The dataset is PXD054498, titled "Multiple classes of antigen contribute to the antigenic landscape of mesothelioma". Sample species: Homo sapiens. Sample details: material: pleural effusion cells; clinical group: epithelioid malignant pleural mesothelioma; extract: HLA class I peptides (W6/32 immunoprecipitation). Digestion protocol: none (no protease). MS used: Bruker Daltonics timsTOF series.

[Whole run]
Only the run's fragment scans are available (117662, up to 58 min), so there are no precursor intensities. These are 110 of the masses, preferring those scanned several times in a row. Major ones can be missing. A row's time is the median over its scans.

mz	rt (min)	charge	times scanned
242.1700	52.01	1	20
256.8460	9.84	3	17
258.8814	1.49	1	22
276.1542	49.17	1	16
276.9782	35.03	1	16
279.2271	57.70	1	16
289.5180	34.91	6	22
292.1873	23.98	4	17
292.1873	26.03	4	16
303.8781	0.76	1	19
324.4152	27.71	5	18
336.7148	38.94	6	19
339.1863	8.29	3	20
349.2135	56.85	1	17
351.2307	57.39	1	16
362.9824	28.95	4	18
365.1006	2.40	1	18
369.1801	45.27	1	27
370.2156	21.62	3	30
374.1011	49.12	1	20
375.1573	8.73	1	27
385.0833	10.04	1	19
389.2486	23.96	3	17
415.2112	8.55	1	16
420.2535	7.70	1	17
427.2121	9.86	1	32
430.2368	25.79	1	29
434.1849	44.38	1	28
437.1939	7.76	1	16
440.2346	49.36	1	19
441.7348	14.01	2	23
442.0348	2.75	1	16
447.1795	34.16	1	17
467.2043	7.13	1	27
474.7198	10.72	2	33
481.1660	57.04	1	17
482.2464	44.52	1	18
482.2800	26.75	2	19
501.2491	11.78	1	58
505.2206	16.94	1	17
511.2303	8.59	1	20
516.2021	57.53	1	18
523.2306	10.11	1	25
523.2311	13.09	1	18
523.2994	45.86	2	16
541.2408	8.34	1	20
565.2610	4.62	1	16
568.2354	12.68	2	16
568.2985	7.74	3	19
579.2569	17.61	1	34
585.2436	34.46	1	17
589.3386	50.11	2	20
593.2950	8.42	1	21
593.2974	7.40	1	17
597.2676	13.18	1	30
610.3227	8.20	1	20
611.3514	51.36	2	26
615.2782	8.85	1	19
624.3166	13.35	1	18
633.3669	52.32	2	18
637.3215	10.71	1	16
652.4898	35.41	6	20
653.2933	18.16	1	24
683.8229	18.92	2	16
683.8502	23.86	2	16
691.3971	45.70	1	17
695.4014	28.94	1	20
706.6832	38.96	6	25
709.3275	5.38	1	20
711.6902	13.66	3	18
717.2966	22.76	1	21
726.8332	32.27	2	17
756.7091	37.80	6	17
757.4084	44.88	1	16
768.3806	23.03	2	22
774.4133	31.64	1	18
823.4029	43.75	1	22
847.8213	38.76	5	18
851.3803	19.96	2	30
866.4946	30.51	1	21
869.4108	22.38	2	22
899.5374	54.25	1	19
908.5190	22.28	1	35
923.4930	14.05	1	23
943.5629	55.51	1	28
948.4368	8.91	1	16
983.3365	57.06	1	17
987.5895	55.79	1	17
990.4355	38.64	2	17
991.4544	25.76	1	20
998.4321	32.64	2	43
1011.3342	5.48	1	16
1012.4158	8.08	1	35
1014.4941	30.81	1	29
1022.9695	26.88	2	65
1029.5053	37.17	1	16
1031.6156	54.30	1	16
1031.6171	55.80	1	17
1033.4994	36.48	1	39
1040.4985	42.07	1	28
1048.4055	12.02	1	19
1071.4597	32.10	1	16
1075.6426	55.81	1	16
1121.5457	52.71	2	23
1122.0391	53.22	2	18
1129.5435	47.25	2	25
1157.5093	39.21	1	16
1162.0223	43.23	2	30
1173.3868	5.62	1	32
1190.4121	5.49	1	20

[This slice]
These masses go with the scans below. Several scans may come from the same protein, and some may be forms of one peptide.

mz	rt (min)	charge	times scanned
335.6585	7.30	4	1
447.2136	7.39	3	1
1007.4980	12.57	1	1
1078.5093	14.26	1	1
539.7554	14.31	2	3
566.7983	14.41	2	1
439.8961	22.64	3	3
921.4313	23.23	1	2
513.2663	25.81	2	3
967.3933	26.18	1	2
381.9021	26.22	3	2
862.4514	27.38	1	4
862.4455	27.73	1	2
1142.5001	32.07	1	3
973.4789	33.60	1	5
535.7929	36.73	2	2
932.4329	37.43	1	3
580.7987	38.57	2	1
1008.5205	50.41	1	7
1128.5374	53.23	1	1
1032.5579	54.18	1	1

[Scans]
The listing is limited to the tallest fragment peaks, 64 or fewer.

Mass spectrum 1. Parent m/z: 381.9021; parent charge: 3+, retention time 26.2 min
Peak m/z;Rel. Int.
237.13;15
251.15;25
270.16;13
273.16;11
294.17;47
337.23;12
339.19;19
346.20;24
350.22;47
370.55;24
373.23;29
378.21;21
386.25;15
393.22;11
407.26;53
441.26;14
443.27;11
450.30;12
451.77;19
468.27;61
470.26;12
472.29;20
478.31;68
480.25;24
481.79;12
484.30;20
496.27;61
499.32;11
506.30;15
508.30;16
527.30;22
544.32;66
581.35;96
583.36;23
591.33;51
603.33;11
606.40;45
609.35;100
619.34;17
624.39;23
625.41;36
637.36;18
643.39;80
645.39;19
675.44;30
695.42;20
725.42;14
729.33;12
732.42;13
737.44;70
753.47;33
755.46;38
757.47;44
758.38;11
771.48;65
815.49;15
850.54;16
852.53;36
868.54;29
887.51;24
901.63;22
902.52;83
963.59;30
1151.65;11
Peak labels: [(294.17, "y2"), (407.26, "y3"), (544.32, "y4"), (643.39, "y5"), (771.48, "y6"), (386.25, "y6(2+)"), (902.52, "y7"), (451.77, "y7(2+)"), (508.30, "y8(2+)"), (373.23, "b3"), (737.44, "b6"), (527.30, "y4-NH3"), (484.30, "b4-NH3"), (583.36, "b5-NH3"), (350.22, "int(VHL)"), (472.29, "int(LMKV)"), (478.31, "int(KVHL)"), (496.27, "int(MKVH)")]
Possible peptides:
1. KLMKVHLKF: 0.99
Protein: Dual E2 ubiquitin-conjugating enzyme/E3 ubiquitin-protein ligase BIRC6 (BIRC6, Q9NR09)

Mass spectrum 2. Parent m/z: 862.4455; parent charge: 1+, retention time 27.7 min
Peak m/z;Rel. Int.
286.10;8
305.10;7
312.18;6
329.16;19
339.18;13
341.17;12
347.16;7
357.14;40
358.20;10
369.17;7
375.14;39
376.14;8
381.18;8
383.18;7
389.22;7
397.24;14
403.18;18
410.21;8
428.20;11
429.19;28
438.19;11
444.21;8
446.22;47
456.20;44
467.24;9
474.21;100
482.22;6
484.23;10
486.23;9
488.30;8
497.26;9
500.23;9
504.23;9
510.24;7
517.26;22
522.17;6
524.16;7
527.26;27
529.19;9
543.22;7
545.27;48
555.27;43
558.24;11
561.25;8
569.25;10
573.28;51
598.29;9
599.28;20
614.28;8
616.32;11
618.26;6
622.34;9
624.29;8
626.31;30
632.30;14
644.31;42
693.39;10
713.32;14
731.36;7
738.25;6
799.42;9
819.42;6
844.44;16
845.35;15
Peak labels: [(488.30, "y5"), (375.14, "b4"), (474.21, "b5"), (573.28, "b6"), (644.31, "b7"), (731.36, "b8"), (357.14, "b4-H2O"), (456.20, "b5-H2O"), (555.27, "b6-H2O"), (626.31, "b7-H2O"), (713.32, "b8-H2O"), (347.16, "a4"), (446.22, "a5"), (616.32, "a7"), (844.44, "parent-H2O")]
Possible peptides:
1. SESAVVASL: 0.99
Protein: Very large A-kinase anchor protein (CRYBG3, Q68DQ2)

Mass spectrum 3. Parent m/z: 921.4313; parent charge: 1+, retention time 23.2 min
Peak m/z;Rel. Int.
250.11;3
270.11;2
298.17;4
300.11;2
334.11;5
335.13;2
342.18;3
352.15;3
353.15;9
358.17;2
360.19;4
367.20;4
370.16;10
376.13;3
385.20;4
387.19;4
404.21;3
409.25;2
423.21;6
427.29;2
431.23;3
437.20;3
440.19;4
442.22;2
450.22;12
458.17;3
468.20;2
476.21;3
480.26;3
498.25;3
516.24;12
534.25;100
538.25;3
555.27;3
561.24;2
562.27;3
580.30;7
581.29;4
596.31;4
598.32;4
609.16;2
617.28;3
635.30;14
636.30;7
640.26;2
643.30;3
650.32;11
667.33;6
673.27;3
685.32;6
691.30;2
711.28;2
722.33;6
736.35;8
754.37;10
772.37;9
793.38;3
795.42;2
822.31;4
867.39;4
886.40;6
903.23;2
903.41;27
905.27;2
Peak labels: [(437.20, "y4"), (534.25, "y5"), (635.30, "y6"), (722.33, "y7"), (793.38, "y8"), (598.32, "b6"), (772.37, "b8"), (516.24, "y5-H2O"), (468.20, "b5-NH3"), (580.30, "b6-H2O"), (581.29, "b6-NH3"), (667.33, "b7-H2O"), (754.37, "b8-H2O"), (903.41, "parent-H2O"), (298.17, "int(PLS)"), (385.20, "int(PLSS)"), (636.30, "y6 iso1")]
Possible peptides:
1. QASTPLSSM: 0.99
Protein: Endothelial PAS domain-containing protein 1 (EPAS1, Q99814)

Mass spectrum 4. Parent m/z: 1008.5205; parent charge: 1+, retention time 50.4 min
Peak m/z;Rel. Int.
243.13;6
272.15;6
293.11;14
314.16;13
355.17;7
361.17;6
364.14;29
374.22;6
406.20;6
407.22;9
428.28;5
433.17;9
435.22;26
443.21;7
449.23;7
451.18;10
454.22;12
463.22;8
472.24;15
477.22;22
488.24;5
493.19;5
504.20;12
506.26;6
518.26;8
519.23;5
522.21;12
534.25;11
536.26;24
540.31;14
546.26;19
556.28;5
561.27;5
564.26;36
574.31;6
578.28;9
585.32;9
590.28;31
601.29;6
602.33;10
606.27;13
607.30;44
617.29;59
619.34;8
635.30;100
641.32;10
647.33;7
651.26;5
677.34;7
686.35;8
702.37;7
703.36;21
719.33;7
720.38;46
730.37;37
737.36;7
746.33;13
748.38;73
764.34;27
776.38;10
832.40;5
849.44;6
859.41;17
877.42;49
Peak labels: [(374.22, "y3"), (574.31, "y5"), (737.36, "y6"), (272.15, "b3"), (435.22, "b4"), (564.26, "b5"), (635.30, "b6"), (748.38, "b7"), (877.42, "b8"), (243.13, "y2-H2O"), (556.28, "y5-H2O"), (546.26, "b5-H2O"), (617.29, "b6-H2O"), (730.37, "b7-H2O"), (859.41, "b8-H2O"), (407.22, "a4"), (536.26, "a5"), (607.30, "a6"), (720.38, "a7"), (293.11, "int(YE)"), (364.14, "int(YEA)"), (406.20, "int(IYE)"), (443.21, "int(EALE)"), (463.22, "int(GIYE)")]
Possible peptides:
1. TGIYEALEL: 0.99
Protein: Alpha-enolase (ENO1, P06733) (or a close relative)

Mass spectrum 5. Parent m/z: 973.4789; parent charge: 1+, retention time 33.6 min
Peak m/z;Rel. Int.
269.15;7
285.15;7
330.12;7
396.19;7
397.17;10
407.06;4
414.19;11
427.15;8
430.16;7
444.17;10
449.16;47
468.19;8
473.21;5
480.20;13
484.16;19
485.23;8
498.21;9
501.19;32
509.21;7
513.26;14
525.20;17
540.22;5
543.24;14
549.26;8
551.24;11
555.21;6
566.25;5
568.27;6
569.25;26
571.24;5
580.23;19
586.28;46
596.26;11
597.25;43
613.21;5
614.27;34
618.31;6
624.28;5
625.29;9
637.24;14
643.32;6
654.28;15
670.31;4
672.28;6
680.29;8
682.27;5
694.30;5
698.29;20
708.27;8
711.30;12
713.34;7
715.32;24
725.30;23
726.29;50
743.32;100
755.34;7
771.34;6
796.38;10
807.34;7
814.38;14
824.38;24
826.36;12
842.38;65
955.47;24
Peak labels: [(330.12, "b3"), (444.17, "b4"), (501.19, "b5"), (614.27, "b6"), (743.32, "b7"), (842.38, "b8"), (484.16, "b5-NH3"), (596.26, "b6-H2O"), (597.25, "b6-NH3"), (725.30, "b7-H2O"), (726.29, "b7-NH3"), (586.28, "a6"), (715.32, "a7"), (814.38, "a8"), (285.15, "int(NGL)"), (414.19, "int(ENGL)"), (430.16, "int(EENG)")]
Possible peptides:
1. AEENGLEVL: 0.99
Protein: Charged multivesicular body protein 1a (CHMP1A, Q9HD42)

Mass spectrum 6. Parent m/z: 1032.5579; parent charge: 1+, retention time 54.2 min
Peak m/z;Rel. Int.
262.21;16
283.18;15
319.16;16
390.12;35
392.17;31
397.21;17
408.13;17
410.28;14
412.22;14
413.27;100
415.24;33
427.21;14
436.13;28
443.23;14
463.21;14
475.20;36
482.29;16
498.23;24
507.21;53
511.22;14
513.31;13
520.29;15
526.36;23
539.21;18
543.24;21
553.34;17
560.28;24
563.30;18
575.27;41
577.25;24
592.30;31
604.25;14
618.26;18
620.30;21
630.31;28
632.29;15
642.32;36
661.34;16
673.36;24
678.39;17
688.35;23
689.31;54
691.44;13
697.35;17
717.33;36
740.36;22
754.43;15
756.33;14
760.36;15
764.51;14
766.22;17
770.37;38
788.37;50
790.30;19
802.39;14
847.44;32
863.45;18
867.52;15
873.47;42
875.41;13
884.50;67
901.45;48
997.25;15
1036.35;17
Peak labels: [(413.27, "y4"), (526.36, "y5"), (392.17, "b3"), (507.21, "b4"), (620.30, "b5"), (717.33, "b6"), (788.37, "b7"), (901.45, "b8"), (770.37, "b7-H2O"), (760.36, "a7"), (873.47, "a8"), (390.12, "int(EYD-H2O)"), (408.13, "int(EYD)")]
Possible peptides:
1. VEYDLPALL: 0.99
Protein: Dual E2 ubiquitin-conjugating enzyme/E3 ubiquitin-protein ligase BIRC6 (BIRC6, Q9NR09)

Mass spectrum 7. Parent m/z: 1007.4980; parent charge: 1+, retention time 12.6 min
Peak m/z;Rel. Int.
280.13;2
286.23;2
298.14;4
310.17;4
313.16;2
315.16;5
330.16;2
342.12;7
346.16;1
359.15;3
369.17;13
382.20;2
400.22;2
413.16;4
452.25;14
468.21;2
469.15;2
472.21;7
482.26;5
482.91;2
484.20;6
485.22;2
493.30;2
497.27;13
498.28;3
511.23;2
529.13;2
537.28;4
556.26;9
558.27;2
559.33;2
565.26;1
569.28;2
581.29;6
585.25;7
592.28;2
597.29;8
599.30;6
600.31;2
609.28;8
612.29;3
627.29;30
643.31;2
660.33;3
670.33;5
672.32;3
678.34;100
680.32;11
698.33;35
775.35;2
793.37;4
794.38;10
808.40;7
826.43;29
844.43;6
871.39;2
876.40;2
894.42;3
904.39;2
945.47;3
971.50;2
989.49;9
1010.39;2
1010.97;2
Peak labels: [(310.17, "y2"), (452.25, "y4"), (581.29, "y5"), (678.34, "y6"), (793.37, "y7"), (894.42, "y8"), (330.16, "b3"), (556.26, "b5"), (627.29, "b6"), (698.33, "b7"), (826.43, "b8"), (660.33, "y6-H2O"), (775.35, "y7-H2O"), (876.40, "y8-H2O"), (609.28, "b6-H2O"), (680.32, "b7-H2O"), (808.40, "b8-H2O"), (599.30, "a6"), (670.33, "a7"), (989.49, "parent-H2O"), (280.13, "int(PEA-H2O)"), (298.14, "int(PEA)"), (342.12, "int(DPE)"), (369.17, "int(PEAA)"), (400.22, "int(EAAK)"), (413.16, "int(DPEA)"), (497.27, "int(PEAAK)"), (498.28, "int(PEAAK) iso1")]
Possible peptides:
1. LTDPEAAKY: 0.99
Protein: Lysosomal acid glucosylceramidase (GBA1, P04062)

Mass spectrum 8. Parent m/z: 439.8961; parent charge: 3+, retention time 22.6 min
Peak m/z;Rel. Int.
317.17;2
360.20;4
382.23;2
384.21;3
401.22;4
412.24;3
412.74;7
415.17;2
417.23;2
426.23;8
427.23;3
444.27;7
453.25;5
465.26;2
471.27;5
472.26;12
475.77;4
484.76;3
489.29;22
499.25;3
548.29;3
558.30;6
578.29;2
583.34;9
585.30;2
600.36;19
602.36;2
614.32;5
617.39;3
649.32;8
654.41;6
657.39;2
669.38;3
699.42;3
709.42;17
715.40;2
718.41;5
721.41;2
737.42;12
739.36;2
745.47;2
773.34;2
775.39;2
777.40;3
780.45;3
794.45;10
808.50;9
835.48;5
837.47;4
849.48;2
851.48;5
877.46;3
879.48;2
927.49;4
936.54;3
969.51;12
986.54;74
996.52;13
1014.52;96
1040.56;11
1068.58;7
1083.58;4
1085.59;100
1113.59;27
Peak labels: [(401.22, "b3"), (472.26, "b4"), (600.36, "b5"), (737.42, "b6"), (794.45, "b7"), (851.48, "b8"), (426.23, "b8(2+)"), (1014.52, "b9"), (1113.59, "b10"), (384.21, "b3-NH3"), (583.34, "b5-NH3"), (360.20, "b6-H2O(2+)"), (777.40, "b7-NH3"), (417.23, "b8-H2O(2+)"), (996.52, "b9-H2O"), (499.25, "b9-NH3(2+)"), (548.29, "b10-H2O(2+)"), (444.27, "a4"), (709.42, "a6"), (986.54, "a9"), (1085.59, "a10"), (415.17, "int(HGGY)")]
Possible peptides:
1. RMLAKHGGYVW: 0.99
Protein: Endothelial PAS domain-containing protein 1 (EPAS1, Q99814)

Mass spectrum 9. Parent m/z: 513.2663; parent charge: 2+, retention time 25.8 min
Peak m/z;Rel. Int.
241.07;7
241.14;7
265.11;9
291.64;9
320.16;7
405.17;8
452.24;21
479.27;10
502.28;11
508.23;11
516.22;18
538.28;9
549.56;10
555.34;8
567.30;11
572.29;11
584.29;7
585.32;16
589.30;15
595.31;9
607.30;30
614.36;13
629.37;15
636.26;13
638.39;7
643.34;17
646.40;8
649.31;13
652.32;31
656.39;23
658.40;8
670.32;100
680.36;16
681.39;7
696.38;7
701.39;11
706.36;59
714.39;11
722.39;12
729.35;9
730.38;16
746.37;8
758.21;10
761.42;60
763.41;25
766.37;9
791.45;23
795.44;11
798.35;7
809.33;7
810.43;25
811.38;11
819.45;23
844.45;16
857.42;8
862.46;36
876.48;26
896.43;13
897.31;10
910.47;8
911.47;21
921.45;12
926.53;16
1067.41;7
Peak labels: [(320.16, "y3"), (646.40, "y6"), (761.42, "y7"), (862.46, "y8"), (265.11, "b2"), (508.23, "b4"), (607.30, "b5"), (706.36, "b6"), (819.45, "b7"), (876.48, "b8"), (629.37, "y6-NH3"), (844.45, "y8-H2O"), (589.30, "b5-H2O"), (791.45, "a7")]
Possible peptides:
1. YTDKVVIGM: 0.99
Protein: Alpha-enolase (ENO1, P06733)

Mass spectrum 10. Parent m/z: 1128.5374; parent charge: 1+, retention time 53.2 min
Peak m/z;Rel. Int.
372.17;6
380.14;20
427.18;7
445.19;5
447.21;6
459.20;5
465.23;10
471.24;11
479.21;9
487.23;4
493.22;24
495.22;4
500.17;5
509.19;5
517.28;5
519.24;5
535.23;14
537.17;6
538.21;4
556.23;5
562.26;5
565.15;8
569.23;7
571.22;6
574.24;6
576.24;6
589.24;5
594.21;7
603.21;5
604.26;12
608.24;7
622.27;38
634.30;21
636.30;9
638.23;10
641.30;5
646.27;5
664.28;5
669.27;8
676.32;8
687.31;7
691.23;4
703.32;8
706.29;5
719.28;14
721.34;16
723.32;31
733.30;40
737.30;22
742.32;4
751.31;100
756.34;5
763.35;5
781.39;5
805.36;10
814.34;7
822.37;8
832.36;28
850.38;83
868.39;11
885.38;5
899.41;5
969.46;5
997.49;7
Peak labels: [(636.30, "y5"), (380.14, "b3"), (493.22, "b4"), (622.27, "b5"), (751.31, "b6"), (850.38, "b7"), (997.49, "b8"), (604.26, "b5-H2O"), (733.30, "b6-H2O"), (832.36, "b7-H2O"), (465.23, "a4"), (723.32, "a6"), (822.37, "a7"), (372.17, "int(IEE)"), (471.24, "int(IEEV)"), (535.23, "int(EYIE)")]
Possible peptides:
1. SEYIEEVFL: 0.99
Protein: DNA-directed RNA polymerase III subunit RPC1 (POLR3A, O14802)

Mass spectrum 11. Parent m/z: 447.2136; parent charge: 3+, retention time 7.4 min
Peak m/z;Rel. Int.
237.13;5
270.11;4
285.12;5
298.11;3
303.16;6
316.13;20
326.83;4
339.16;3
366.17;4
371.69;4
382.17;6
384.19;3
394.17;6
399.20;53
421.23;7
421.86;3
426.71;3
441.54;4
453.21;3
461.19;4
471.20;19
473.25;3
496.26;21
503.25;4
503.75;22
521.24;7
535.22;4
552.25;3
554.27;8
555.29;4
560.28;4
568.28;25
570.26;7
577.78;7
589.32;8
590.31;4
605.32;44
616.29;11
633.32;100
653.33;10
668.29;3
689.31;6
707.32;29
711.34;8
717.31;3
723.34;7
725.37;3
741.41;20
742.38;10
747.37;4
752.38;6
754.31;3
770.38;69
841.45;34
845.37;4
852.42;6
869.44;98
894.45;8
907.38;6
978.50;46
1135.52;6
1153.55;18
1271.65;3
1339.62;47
Peak labels: [(471.20, "y3"), (570.26, "y4"), (707.32, "y5"), (399.20, "b3"), (496.26, "b4"), (633.32, "b5"), (770.38, "b6"), (869.44, "b7"), (503.75, "b8(2+)"), (568.28, "b9(2+)"), (316.13, "y2-H2O"), (552.25, "y4-H2O"), (689.31, "y5-H2O"), (616.29, "b5-NH3"), (852.42, "b7-NH3"), (426.71, "b7-NH3(2+)"), (605.32, "a5"), (742.38, "a6"), (841.45, "a7"), (441.54, "parent-NH3(3+)"), (1339.62, "parent"), (237.13, "int(HV)"), (366.17, "int(VHE)")]
Possible peptides:
1. RQNPHHVHEW: 0.99
Protein: Pre-mRNA-splicing factor SYF1 (XAB2, Q9HCS7)

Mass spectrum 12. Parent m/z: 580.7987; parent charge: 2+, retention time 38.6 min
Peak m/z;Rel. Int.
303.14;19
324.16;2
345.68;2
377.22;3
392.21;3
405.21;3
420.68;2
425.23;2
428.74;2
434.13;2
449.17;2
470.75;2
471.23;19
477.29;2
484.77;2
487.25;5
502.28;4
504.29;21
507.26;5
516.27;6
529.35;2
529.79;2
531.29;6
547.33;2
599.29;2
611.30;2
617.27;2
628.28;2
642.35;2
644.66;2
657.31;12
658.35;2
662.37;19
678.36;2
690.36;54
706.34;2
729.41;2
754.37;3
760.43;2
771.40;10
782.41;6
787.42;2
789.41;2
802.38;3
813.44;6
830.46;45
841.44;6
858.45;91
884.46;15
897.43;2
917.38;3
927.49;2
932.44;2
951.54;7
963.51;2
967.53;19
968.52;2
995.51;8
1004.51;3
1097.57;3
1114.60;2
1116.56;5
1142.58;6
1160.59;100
Peak labels: [(303.14, "y2"), (471.23, "y4"), (657.31, "y5"), (1004.51, "y8"), (405.21, "b3"), (504.29, "b4"), (690.36, "b5"), (345.68, "b5(2+)"), (787.42, "b6"), (858.45, "b7"), (995.51, "b8"), (487.25, "b4-NH3"), (841.44, "b7-NH3"), (377.22, "a3"), (662.37, "a5"), (830.46, "a7"), (1160.59, "parent")]
Possible peptides:
1. RTFVWPAHF: 0.99
Protein: Zinc finger protein 410 (ZNF410, Q86VK4)

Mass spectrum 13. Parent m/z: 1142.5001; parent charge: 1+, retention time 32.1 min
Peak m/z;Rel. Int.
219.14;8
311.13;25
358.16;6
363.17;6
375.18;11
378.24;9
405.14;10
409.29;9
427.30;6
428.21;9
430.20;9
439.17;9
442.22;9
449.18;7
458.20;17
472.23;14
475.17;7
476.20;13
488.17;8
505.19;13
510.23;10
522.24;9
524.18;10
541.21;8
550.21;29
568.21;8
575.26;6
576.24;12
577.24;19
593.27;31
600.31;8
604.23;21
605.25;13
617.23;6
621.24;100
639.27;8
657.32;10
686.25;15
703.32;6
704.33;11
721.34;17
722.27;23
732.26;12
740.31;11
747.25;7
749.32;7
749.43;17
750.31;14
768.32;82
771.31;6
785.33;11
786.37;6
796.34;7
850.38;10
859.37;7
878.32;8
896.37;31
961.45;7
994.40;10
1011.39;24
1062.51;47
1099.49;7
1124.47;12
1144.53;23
Peak labels: [(375.18, "y3"), (721.34, "y6"), (850.38, "y7"), (550.21, "b4"), (621.24, "b5"), (768.32, "b6"), (896.37, "b7"), (1011.39, "b8"), (704.33, "y6-NH3"), (604.23, "b5-NH3"), (750.31, "b6-H2O"), (740.31, "a6"), (1124.47, "parent-H2O"), (476.20, "int(EQAF)")]
Possible peptides:
1. YEEQAFQDL: 0.98
Protein: Endothelial PAS domain-containing protein 1 (EPAS1, Q99814)

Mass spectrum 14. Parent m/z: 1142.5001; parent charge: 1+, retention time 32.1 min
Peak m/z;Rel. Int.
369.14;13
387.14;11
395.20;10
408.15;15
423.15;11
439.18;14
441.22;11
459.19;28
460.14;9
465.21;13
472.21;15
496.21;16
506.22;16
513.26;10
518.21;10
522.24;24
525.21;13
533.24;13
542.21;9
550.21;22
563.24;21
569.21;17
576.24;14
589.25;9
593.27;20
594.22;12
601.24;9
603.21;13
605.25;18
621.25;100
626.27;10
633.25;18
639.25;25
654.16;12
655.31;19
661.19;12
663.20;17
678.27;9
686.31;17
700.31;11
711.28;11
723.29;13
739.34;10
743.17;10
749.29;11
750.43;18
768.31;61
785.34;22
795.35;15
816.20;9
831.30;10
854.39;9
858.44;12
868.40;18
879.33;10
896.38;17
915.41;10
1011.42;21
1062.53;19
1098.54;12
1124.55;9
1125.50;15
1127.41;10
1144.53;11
Same precursor as scan 13 and at about the same time. Shared peaks include that scan's b4, b5, b6 and b7.
Peak labels: [(522.24, "y4"), (593.27, "y5"), (550.21, "b4"), (621.25, "b5"), (768.31, "b6"), (896.38, "b7"), (1011.42, "b8"), (576.24, "y5-NH3"), (603.21, "b5-H2O"), (879.33, "b7-NH3"), (1125.50, "parent-NH3"), (369.14, "int(EEQ-H2O)"), (387.14, "int(EEQ)")]
Possible peptides:
1. YEEQAFQDL: 0.70
2. SFEADAFQDL: 0.25
Another sequence also explains some of the peaks.
Protein: Endothelial PAS domain-containing protein 1 (EPAS1, Q99814), if the peptide is right

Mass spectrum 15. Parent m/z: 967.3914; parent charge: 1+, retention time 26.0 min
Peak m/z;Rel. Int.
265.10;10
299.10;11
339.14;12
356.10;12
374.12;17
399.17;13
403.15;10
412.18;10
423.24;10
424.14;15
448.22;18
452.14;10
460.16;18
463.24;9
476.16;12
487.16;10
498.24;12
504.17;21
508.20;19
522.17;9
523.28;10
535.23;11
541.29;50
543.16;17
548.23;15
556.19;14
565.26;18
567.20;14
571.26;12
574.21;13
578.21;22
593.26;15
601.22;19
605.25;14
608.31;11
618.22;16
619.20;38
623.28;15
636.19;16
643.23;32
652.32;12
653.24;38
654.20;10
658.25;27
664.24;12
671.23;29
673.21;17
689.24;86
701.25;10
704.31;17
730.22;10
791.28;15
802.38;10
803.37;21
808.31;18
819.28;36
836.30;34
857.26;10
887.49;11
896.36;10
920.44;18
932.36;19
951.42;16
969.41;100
Peak labels: [(565.26, "y5"), (896.36, "y8"), (403.15, "b4"), (460.16, "b5"), (574.21, "b6"), (689.24, "b7"), (836.30, "b8"), (548.23, "y5-NH3"), (556.19, "b6-H2O"), (671.23, "b7-H2O"), (819.28, "b8-NH3"), (808.31, "a8"), (374.12, "int(DSGN)")]
Possible peptides:
1. AEDSGNDFL: 0.80
2. DGTENGDFL: 0.15
Another sequence also explains some of the peaks.
Protein: Zinc finger protein 410 (ZNF410, Q86VK4), if the peptide is right

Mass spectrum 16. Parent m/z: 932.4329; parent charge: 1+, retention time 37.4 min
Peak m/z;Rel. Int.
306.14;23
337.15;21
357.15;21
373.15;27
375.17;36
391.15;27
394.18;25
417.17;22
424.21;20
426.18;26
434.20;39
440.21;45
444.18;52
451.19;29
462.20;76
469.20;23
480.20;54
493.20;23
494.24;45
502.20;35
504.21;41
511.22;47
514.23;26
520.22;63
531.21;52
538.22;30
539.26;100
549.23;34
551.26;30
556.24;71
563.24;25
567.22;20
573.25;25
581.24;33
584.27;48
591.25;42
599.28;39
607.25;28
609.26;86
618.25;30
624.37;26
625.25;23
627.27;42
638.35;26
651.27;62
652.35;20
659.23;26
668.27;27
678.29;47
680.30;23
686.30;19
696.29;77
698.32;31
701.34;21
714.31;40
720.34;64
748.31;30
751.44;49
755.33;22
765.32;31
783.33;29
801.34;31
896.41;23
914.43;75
Peak labels: [(551.26, "y6"), (698.32, "y7"), (469.20, "b4"), (556.24, "b5"), (627.27, "b6"), (714.31, "b7"), (801.34, "b8"), (680.30, "y7-H2O"), (451.19, "b4-H2O"), (538.22, "b5-H2O"), (609.26, "b6-H2O"), (696.29, "b7-H2O"), (783.33, "b8-H2O"), (599.28, "a6"), (686.30, "a7"), (914.43, "parent-H2O")]
Possible peptides:
1. FSFSSASSL: 0.99
Protein: H2.0-like homeobox protein (HLX, Q14774)

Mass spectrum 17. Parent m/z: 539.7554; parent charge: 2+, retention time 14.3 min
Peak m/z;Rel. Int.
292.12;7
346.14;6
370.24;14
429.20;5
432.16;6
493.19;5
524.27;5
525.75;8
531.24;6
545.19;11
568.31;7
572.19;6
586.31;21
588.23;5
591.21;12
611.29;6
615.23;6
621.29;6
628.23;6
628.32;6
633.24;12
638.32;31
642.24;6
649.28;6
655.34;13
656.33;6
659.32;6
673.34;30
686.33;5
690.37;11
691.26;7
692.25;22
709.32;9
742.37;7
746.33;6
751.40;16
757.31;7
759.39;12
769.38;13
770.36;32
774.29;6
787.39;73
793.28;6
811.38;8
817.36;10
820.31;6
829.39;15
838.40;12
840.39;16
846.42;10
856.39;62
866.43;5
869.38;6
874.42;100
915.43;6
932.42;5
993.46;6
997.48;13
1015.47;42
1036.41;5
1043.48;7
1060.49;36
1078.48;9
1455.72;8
Peak labels: [(292.12, "y2"), (493.19, "y4"), (370.24, "b3"), (586.31, "b5"), (673.34, "b6"), (787.39, "b7"), (874.42, "b8"), (591.21, "y5-NH3"), (691.26, "y6-H2O"), (692.25, "y6-NH3"), (820.31, "y7-NH3"), (932.42, "y8-H2O"), (568.31, "b5-H2O"), (655.34, "b6-H2O"), (656.33, "b6-NH3"), (769.38, "b7-H2O"), (770.36, "b7-NH3"), (856.39, "b8-H2O"), (429.20, "b8-NH3(2+)"), (759.39, "a7"), (846.42, "a8"), (531.24, "parent-NH3(2+)")]
Possible peptides:
1. KLQTDSNSW: 0.99
Protein: Dual E2 ubiquitin-conjugating enzyme/E3 ubiquitin-protein ligase BIRC6 (BIRC6, Q9NR09)

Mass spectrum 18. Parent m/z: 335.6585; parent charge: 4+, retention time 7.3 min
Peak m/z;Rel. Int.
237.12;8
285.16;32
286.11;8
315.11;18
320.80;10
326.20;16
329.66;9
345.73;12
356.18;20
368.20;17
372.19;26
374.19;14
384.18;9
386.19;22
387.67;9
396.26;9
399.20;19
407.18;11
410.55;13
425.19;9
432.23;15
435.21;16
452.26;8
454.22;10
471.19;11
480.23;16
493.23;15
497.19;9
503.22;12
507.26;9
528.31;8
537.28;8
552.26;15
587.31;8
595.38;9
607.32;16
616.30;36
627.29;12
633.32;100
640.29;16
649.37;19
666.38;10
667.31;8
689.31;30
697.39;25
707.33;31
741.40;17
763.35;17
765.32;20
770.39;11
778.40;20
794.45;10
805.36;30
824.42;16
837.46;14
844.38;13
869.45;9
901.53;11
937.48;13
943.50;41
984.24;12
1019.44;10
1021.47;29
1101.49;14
The same neutral mass as scan 11, at another charge and at about the same time. Recurring here: that scan's b3, b5, b6, b7, y3 and y5.
Peak labels: [(471.19, "y3"), (707.33, "y5"), (844.38, "y6"), (285.16, "b2"), (399.20, "b3"), (633.32, "b5"), (770.39, "b6"), (869.45, "b7"), (435.21, "b7(2+)"), (552.26, "y4-H2O"), (689.31, "y5-H2O"), (616.30, "b5-NH3"), (374.19, "int(HHV)")]
Possible peptides:
1. RQNPHHVHEW: 0.90
Protein: Pre-mRNA-splicing factor SYF1 (XAB2, Q9HCS7)

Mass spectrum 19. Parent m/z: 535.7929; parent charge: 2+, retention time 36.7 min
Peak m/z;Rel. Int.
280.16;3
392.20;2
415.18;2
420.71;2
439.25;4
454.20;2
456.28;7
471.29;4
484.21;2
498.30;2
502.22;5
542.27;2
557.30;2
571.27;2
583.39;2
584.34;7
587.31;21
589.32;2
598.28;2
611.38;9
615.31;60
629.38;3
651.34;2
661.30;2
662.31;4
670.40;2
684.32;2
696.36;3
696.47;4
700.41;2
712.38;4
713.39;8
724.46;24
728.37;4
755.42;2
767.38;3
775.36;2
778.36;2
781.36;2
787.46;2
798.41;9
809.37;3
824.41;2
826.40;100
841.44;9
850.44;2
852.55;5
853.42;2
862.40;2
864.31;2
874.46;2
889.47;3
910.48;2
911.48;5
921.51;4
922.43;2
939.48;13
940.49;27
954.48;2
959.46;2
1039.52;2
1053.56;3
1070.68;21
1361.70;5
Peak labels: [(456.28, "y4"), (502.22, "b4"), (615.31, "b5"), (826.40, "b7"), (939.48, "b8"), (439.25, "y4-NH3"), (484.21, "b4-H2O"), (598.28, "b5-NH3"), (809.37, "b7-NH3"), (587.31, "a5"), (798.41, "a7"), (911.48, "a8")]
Possible peptides:
1. REESLPNLL: 0.99
Protein: Kelch-like protein 12 (KLHL12, Q53G59)

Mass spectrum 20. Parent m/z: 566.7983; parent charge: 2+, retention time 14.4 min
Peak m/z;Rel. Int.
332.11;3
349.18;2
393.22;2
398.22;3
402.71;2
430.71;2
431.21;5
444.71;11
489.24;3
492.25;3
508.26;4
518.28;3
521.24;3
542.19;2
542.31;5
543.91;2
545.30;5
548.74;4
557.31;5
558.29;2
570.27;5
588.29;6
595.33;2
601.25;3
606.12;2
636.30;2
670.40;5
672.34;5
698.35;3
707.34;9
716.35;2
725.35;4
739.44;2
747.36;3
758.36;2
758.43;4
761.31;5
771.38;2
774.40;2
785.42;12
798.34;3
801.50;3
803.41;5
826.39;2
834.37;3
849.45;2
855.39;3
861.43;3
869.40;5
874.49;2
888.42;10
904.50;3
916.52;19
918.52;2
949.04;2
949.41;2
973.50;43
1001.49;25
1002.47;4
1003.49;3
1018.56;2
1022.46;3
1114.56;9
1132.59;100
Peak labels: [(545.30, "y4"), (801.50, "y6"), (916.52, "y7"), (332.11, "b3"), (588.29, "b5"), (725.35, "b6"), (888.42, "b7"), (444.71, "b7(2+)"), (1001.49, "b8"), (570.27, "b5-H2O"), (707.34, "b6-H2O"), (492.25, "b8-H2O(2+)"), (973.50, "a8"), (558.29, "parent-NH3(2+)"), (1132.59, "parent"), (542.31, "int(KHYI)"), (557.31, "int(KKHY)")]
Possible peptides:
1. SEDKKHYIL: 0.99
Protein: Complex I assembly factor ACAD9, mitochondrial (ACAD9, Q9H845)

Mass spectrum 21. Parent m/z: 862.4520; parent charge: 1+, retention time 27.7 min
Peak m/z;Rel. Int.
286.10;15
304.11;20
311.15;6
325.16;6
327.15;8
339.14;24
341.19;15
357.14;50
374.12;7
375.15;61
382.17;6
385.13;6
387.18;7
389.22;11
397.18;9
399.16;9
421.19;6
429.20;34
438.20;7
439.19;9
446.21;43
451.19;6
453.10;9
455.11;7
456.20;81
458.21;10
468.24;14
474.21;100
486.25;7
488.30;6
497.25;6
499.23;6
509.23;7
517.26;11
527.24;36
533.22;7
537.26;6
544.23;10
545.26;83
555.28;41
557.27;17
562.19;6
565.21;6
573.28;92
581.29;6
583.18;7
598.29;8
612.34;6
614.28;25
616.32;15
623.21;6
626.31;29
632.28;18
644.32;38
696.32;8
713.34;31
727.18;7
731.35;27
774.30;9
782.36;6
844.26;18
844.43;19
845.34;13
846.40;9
Same precursor as scan 2 and at about the same time. Shared peaks include that scan's b4, b5, b6, b7, b8 and y5.
Peak labels: [(488.30, "y5"), (304.11, "b3"), (375.15, "b4"), (474.21, "b5"), (573.28, "b6"), (644.32, "b7"), (731.35, "b8"), (357.14, "b4-H2O"), (456.20, "b5-H2O"), (555.28, "b6-H2O"), (626.31, "b7-H2O"), (713.34, "b8-H2O"), (616.32, "a7"), (844.43, "parent-H2O"), (387.18, "int(ESAV)")]
Possible peptides:
1. SESAVVASL: 0.99
Protein: Very large A-kinase anchor protein (CRYBG3, Q68DQ2)

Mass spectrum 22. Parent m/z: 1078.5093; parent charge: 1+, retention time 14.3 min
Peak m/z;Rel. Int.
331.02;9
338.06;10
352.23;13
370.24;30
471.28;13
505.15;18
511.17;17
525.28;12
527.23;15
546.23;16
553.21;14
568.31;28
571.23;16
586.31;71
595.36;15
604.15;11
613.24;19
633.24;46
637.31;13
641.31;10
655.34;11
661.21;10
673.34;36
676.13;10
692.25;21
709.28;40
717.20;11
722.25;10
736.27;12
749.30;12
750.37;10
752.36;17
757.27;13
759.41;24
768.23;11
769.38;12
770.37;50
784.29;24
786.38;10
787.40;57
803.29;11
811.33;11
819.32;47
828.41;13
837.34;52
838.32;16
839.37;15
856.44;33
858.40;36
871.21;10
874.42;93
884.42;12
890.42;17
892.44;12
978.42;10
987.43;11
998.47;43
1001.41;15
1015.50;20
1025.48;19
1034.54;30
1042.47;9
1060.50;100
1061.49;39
The same neutral mass as scan 17, in a different charge state and at about the same time. The peaks in common include scan 17's b3, b5, b6, b7 and b8.
Peak labels: [(709.28, "y6"), (837.34, "y7"), (370.24, "b3"), (471.28, "b4"), (586.31, "b5"), (673.34, "b6"), (787.40, "b7"), (874.42, "b8"), (692.25, "y6-NH3"), (819.32, "y7-H2O"), (568.31, "b5-H2O"), (655.34, "b6-H2O"), (769.38, "b7-H2O"), (770.37, "b7-NH3"), (856.44, "b8-H2O"), (1060.50, "parent-H2O"), (1061.49, "parent-NH3")]
Possible peptides:
1. KLQTDSNSW: 0.99
Protein: Dual E2 ubiquitin-conjugating enzyme/E3 ubiquitin-protein ligase BIRC6 (BIRC6, Q9NR09)

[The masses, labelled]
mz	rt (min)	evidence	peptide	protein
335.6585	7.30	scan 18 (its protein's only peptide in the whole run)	RQNPHHVHEW	XAB2 (rests on one peptide)
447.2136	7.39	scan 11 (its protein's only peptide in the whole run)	RQNPHHVHEW	XAB2 (rests on one peptide)
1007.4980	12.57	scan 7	LTDPEAAKY	GBA1
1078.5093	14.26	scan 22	KLQTDSNSW	BIRC6
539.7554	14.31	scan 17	KLQTDSNSW	BIRC6
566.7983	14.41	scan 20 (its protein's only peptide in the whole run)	SEDKKHYIL	ACAD9 (rests on one peptide)
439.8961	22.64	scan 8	RMLAKHGGYVW	EPAS1
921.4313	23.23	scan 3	QASTPLSSM	EPAS1
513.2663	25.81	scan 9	YTDKVVIGM	ENO1
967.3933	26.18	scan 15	AEDSGNDFL (uncertain)	ZNF410, if the peptide is right
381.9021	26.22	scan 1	KLMKVHLKF	BIRC6
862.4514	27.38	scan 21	SESAVVASL	CRYBG3
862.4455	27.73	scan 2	SESAVVASL	CRYBG3
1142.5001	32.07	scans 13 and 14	YEEQAFQDL	EPAS1
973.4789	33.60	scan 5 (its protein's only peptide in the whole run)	AEENGLEVL	CHMP1A (rests on one peptide)
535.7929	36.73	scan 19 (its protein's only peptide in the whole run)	REESLPNLL	KLHL12 (rests on one peptide)
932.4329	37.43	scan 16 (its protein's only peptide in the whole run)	FSFSSASSL	HLX (rests on one peptide)
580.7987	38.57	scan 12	RTFVWPAHF	ZNF410
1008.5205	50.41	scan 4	TGIYEALEL	ENO1 (or a close relative)
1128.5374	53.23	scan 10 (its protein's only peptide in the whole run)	SEYIEEVFL	POLR3A (rests on one peptide)
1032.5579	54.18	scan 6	VEYDLPALL	BIRC6

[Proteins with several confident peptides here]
- Scans 1, 6, 17 and 22: 3 peptides of Dual E2 ubiquitin-conjugating enzyme/E3 ubiquitin-protein ligase BIRC6 (BIRC6, Q9NR09). These scans cover residues 416-424, 1078-1086 and 3509-3517 of its 4857 residues.
- Scans 3, 8 and 13: 3 peptides of Endothelial PAS domain-containing protein 1 (EPAS1, Q99814). These scans cover residues 308-318, 623-631 and 714-722 of its 870 residues. Scan 14 may belong here too.
- Scans 4 and 9: 2 peptides of Alpha-enolase (ENO1, P06733). These scans cover residues 41-49 and 236-244 of its 434 residues. 1 of the peptides could also come from a close relative.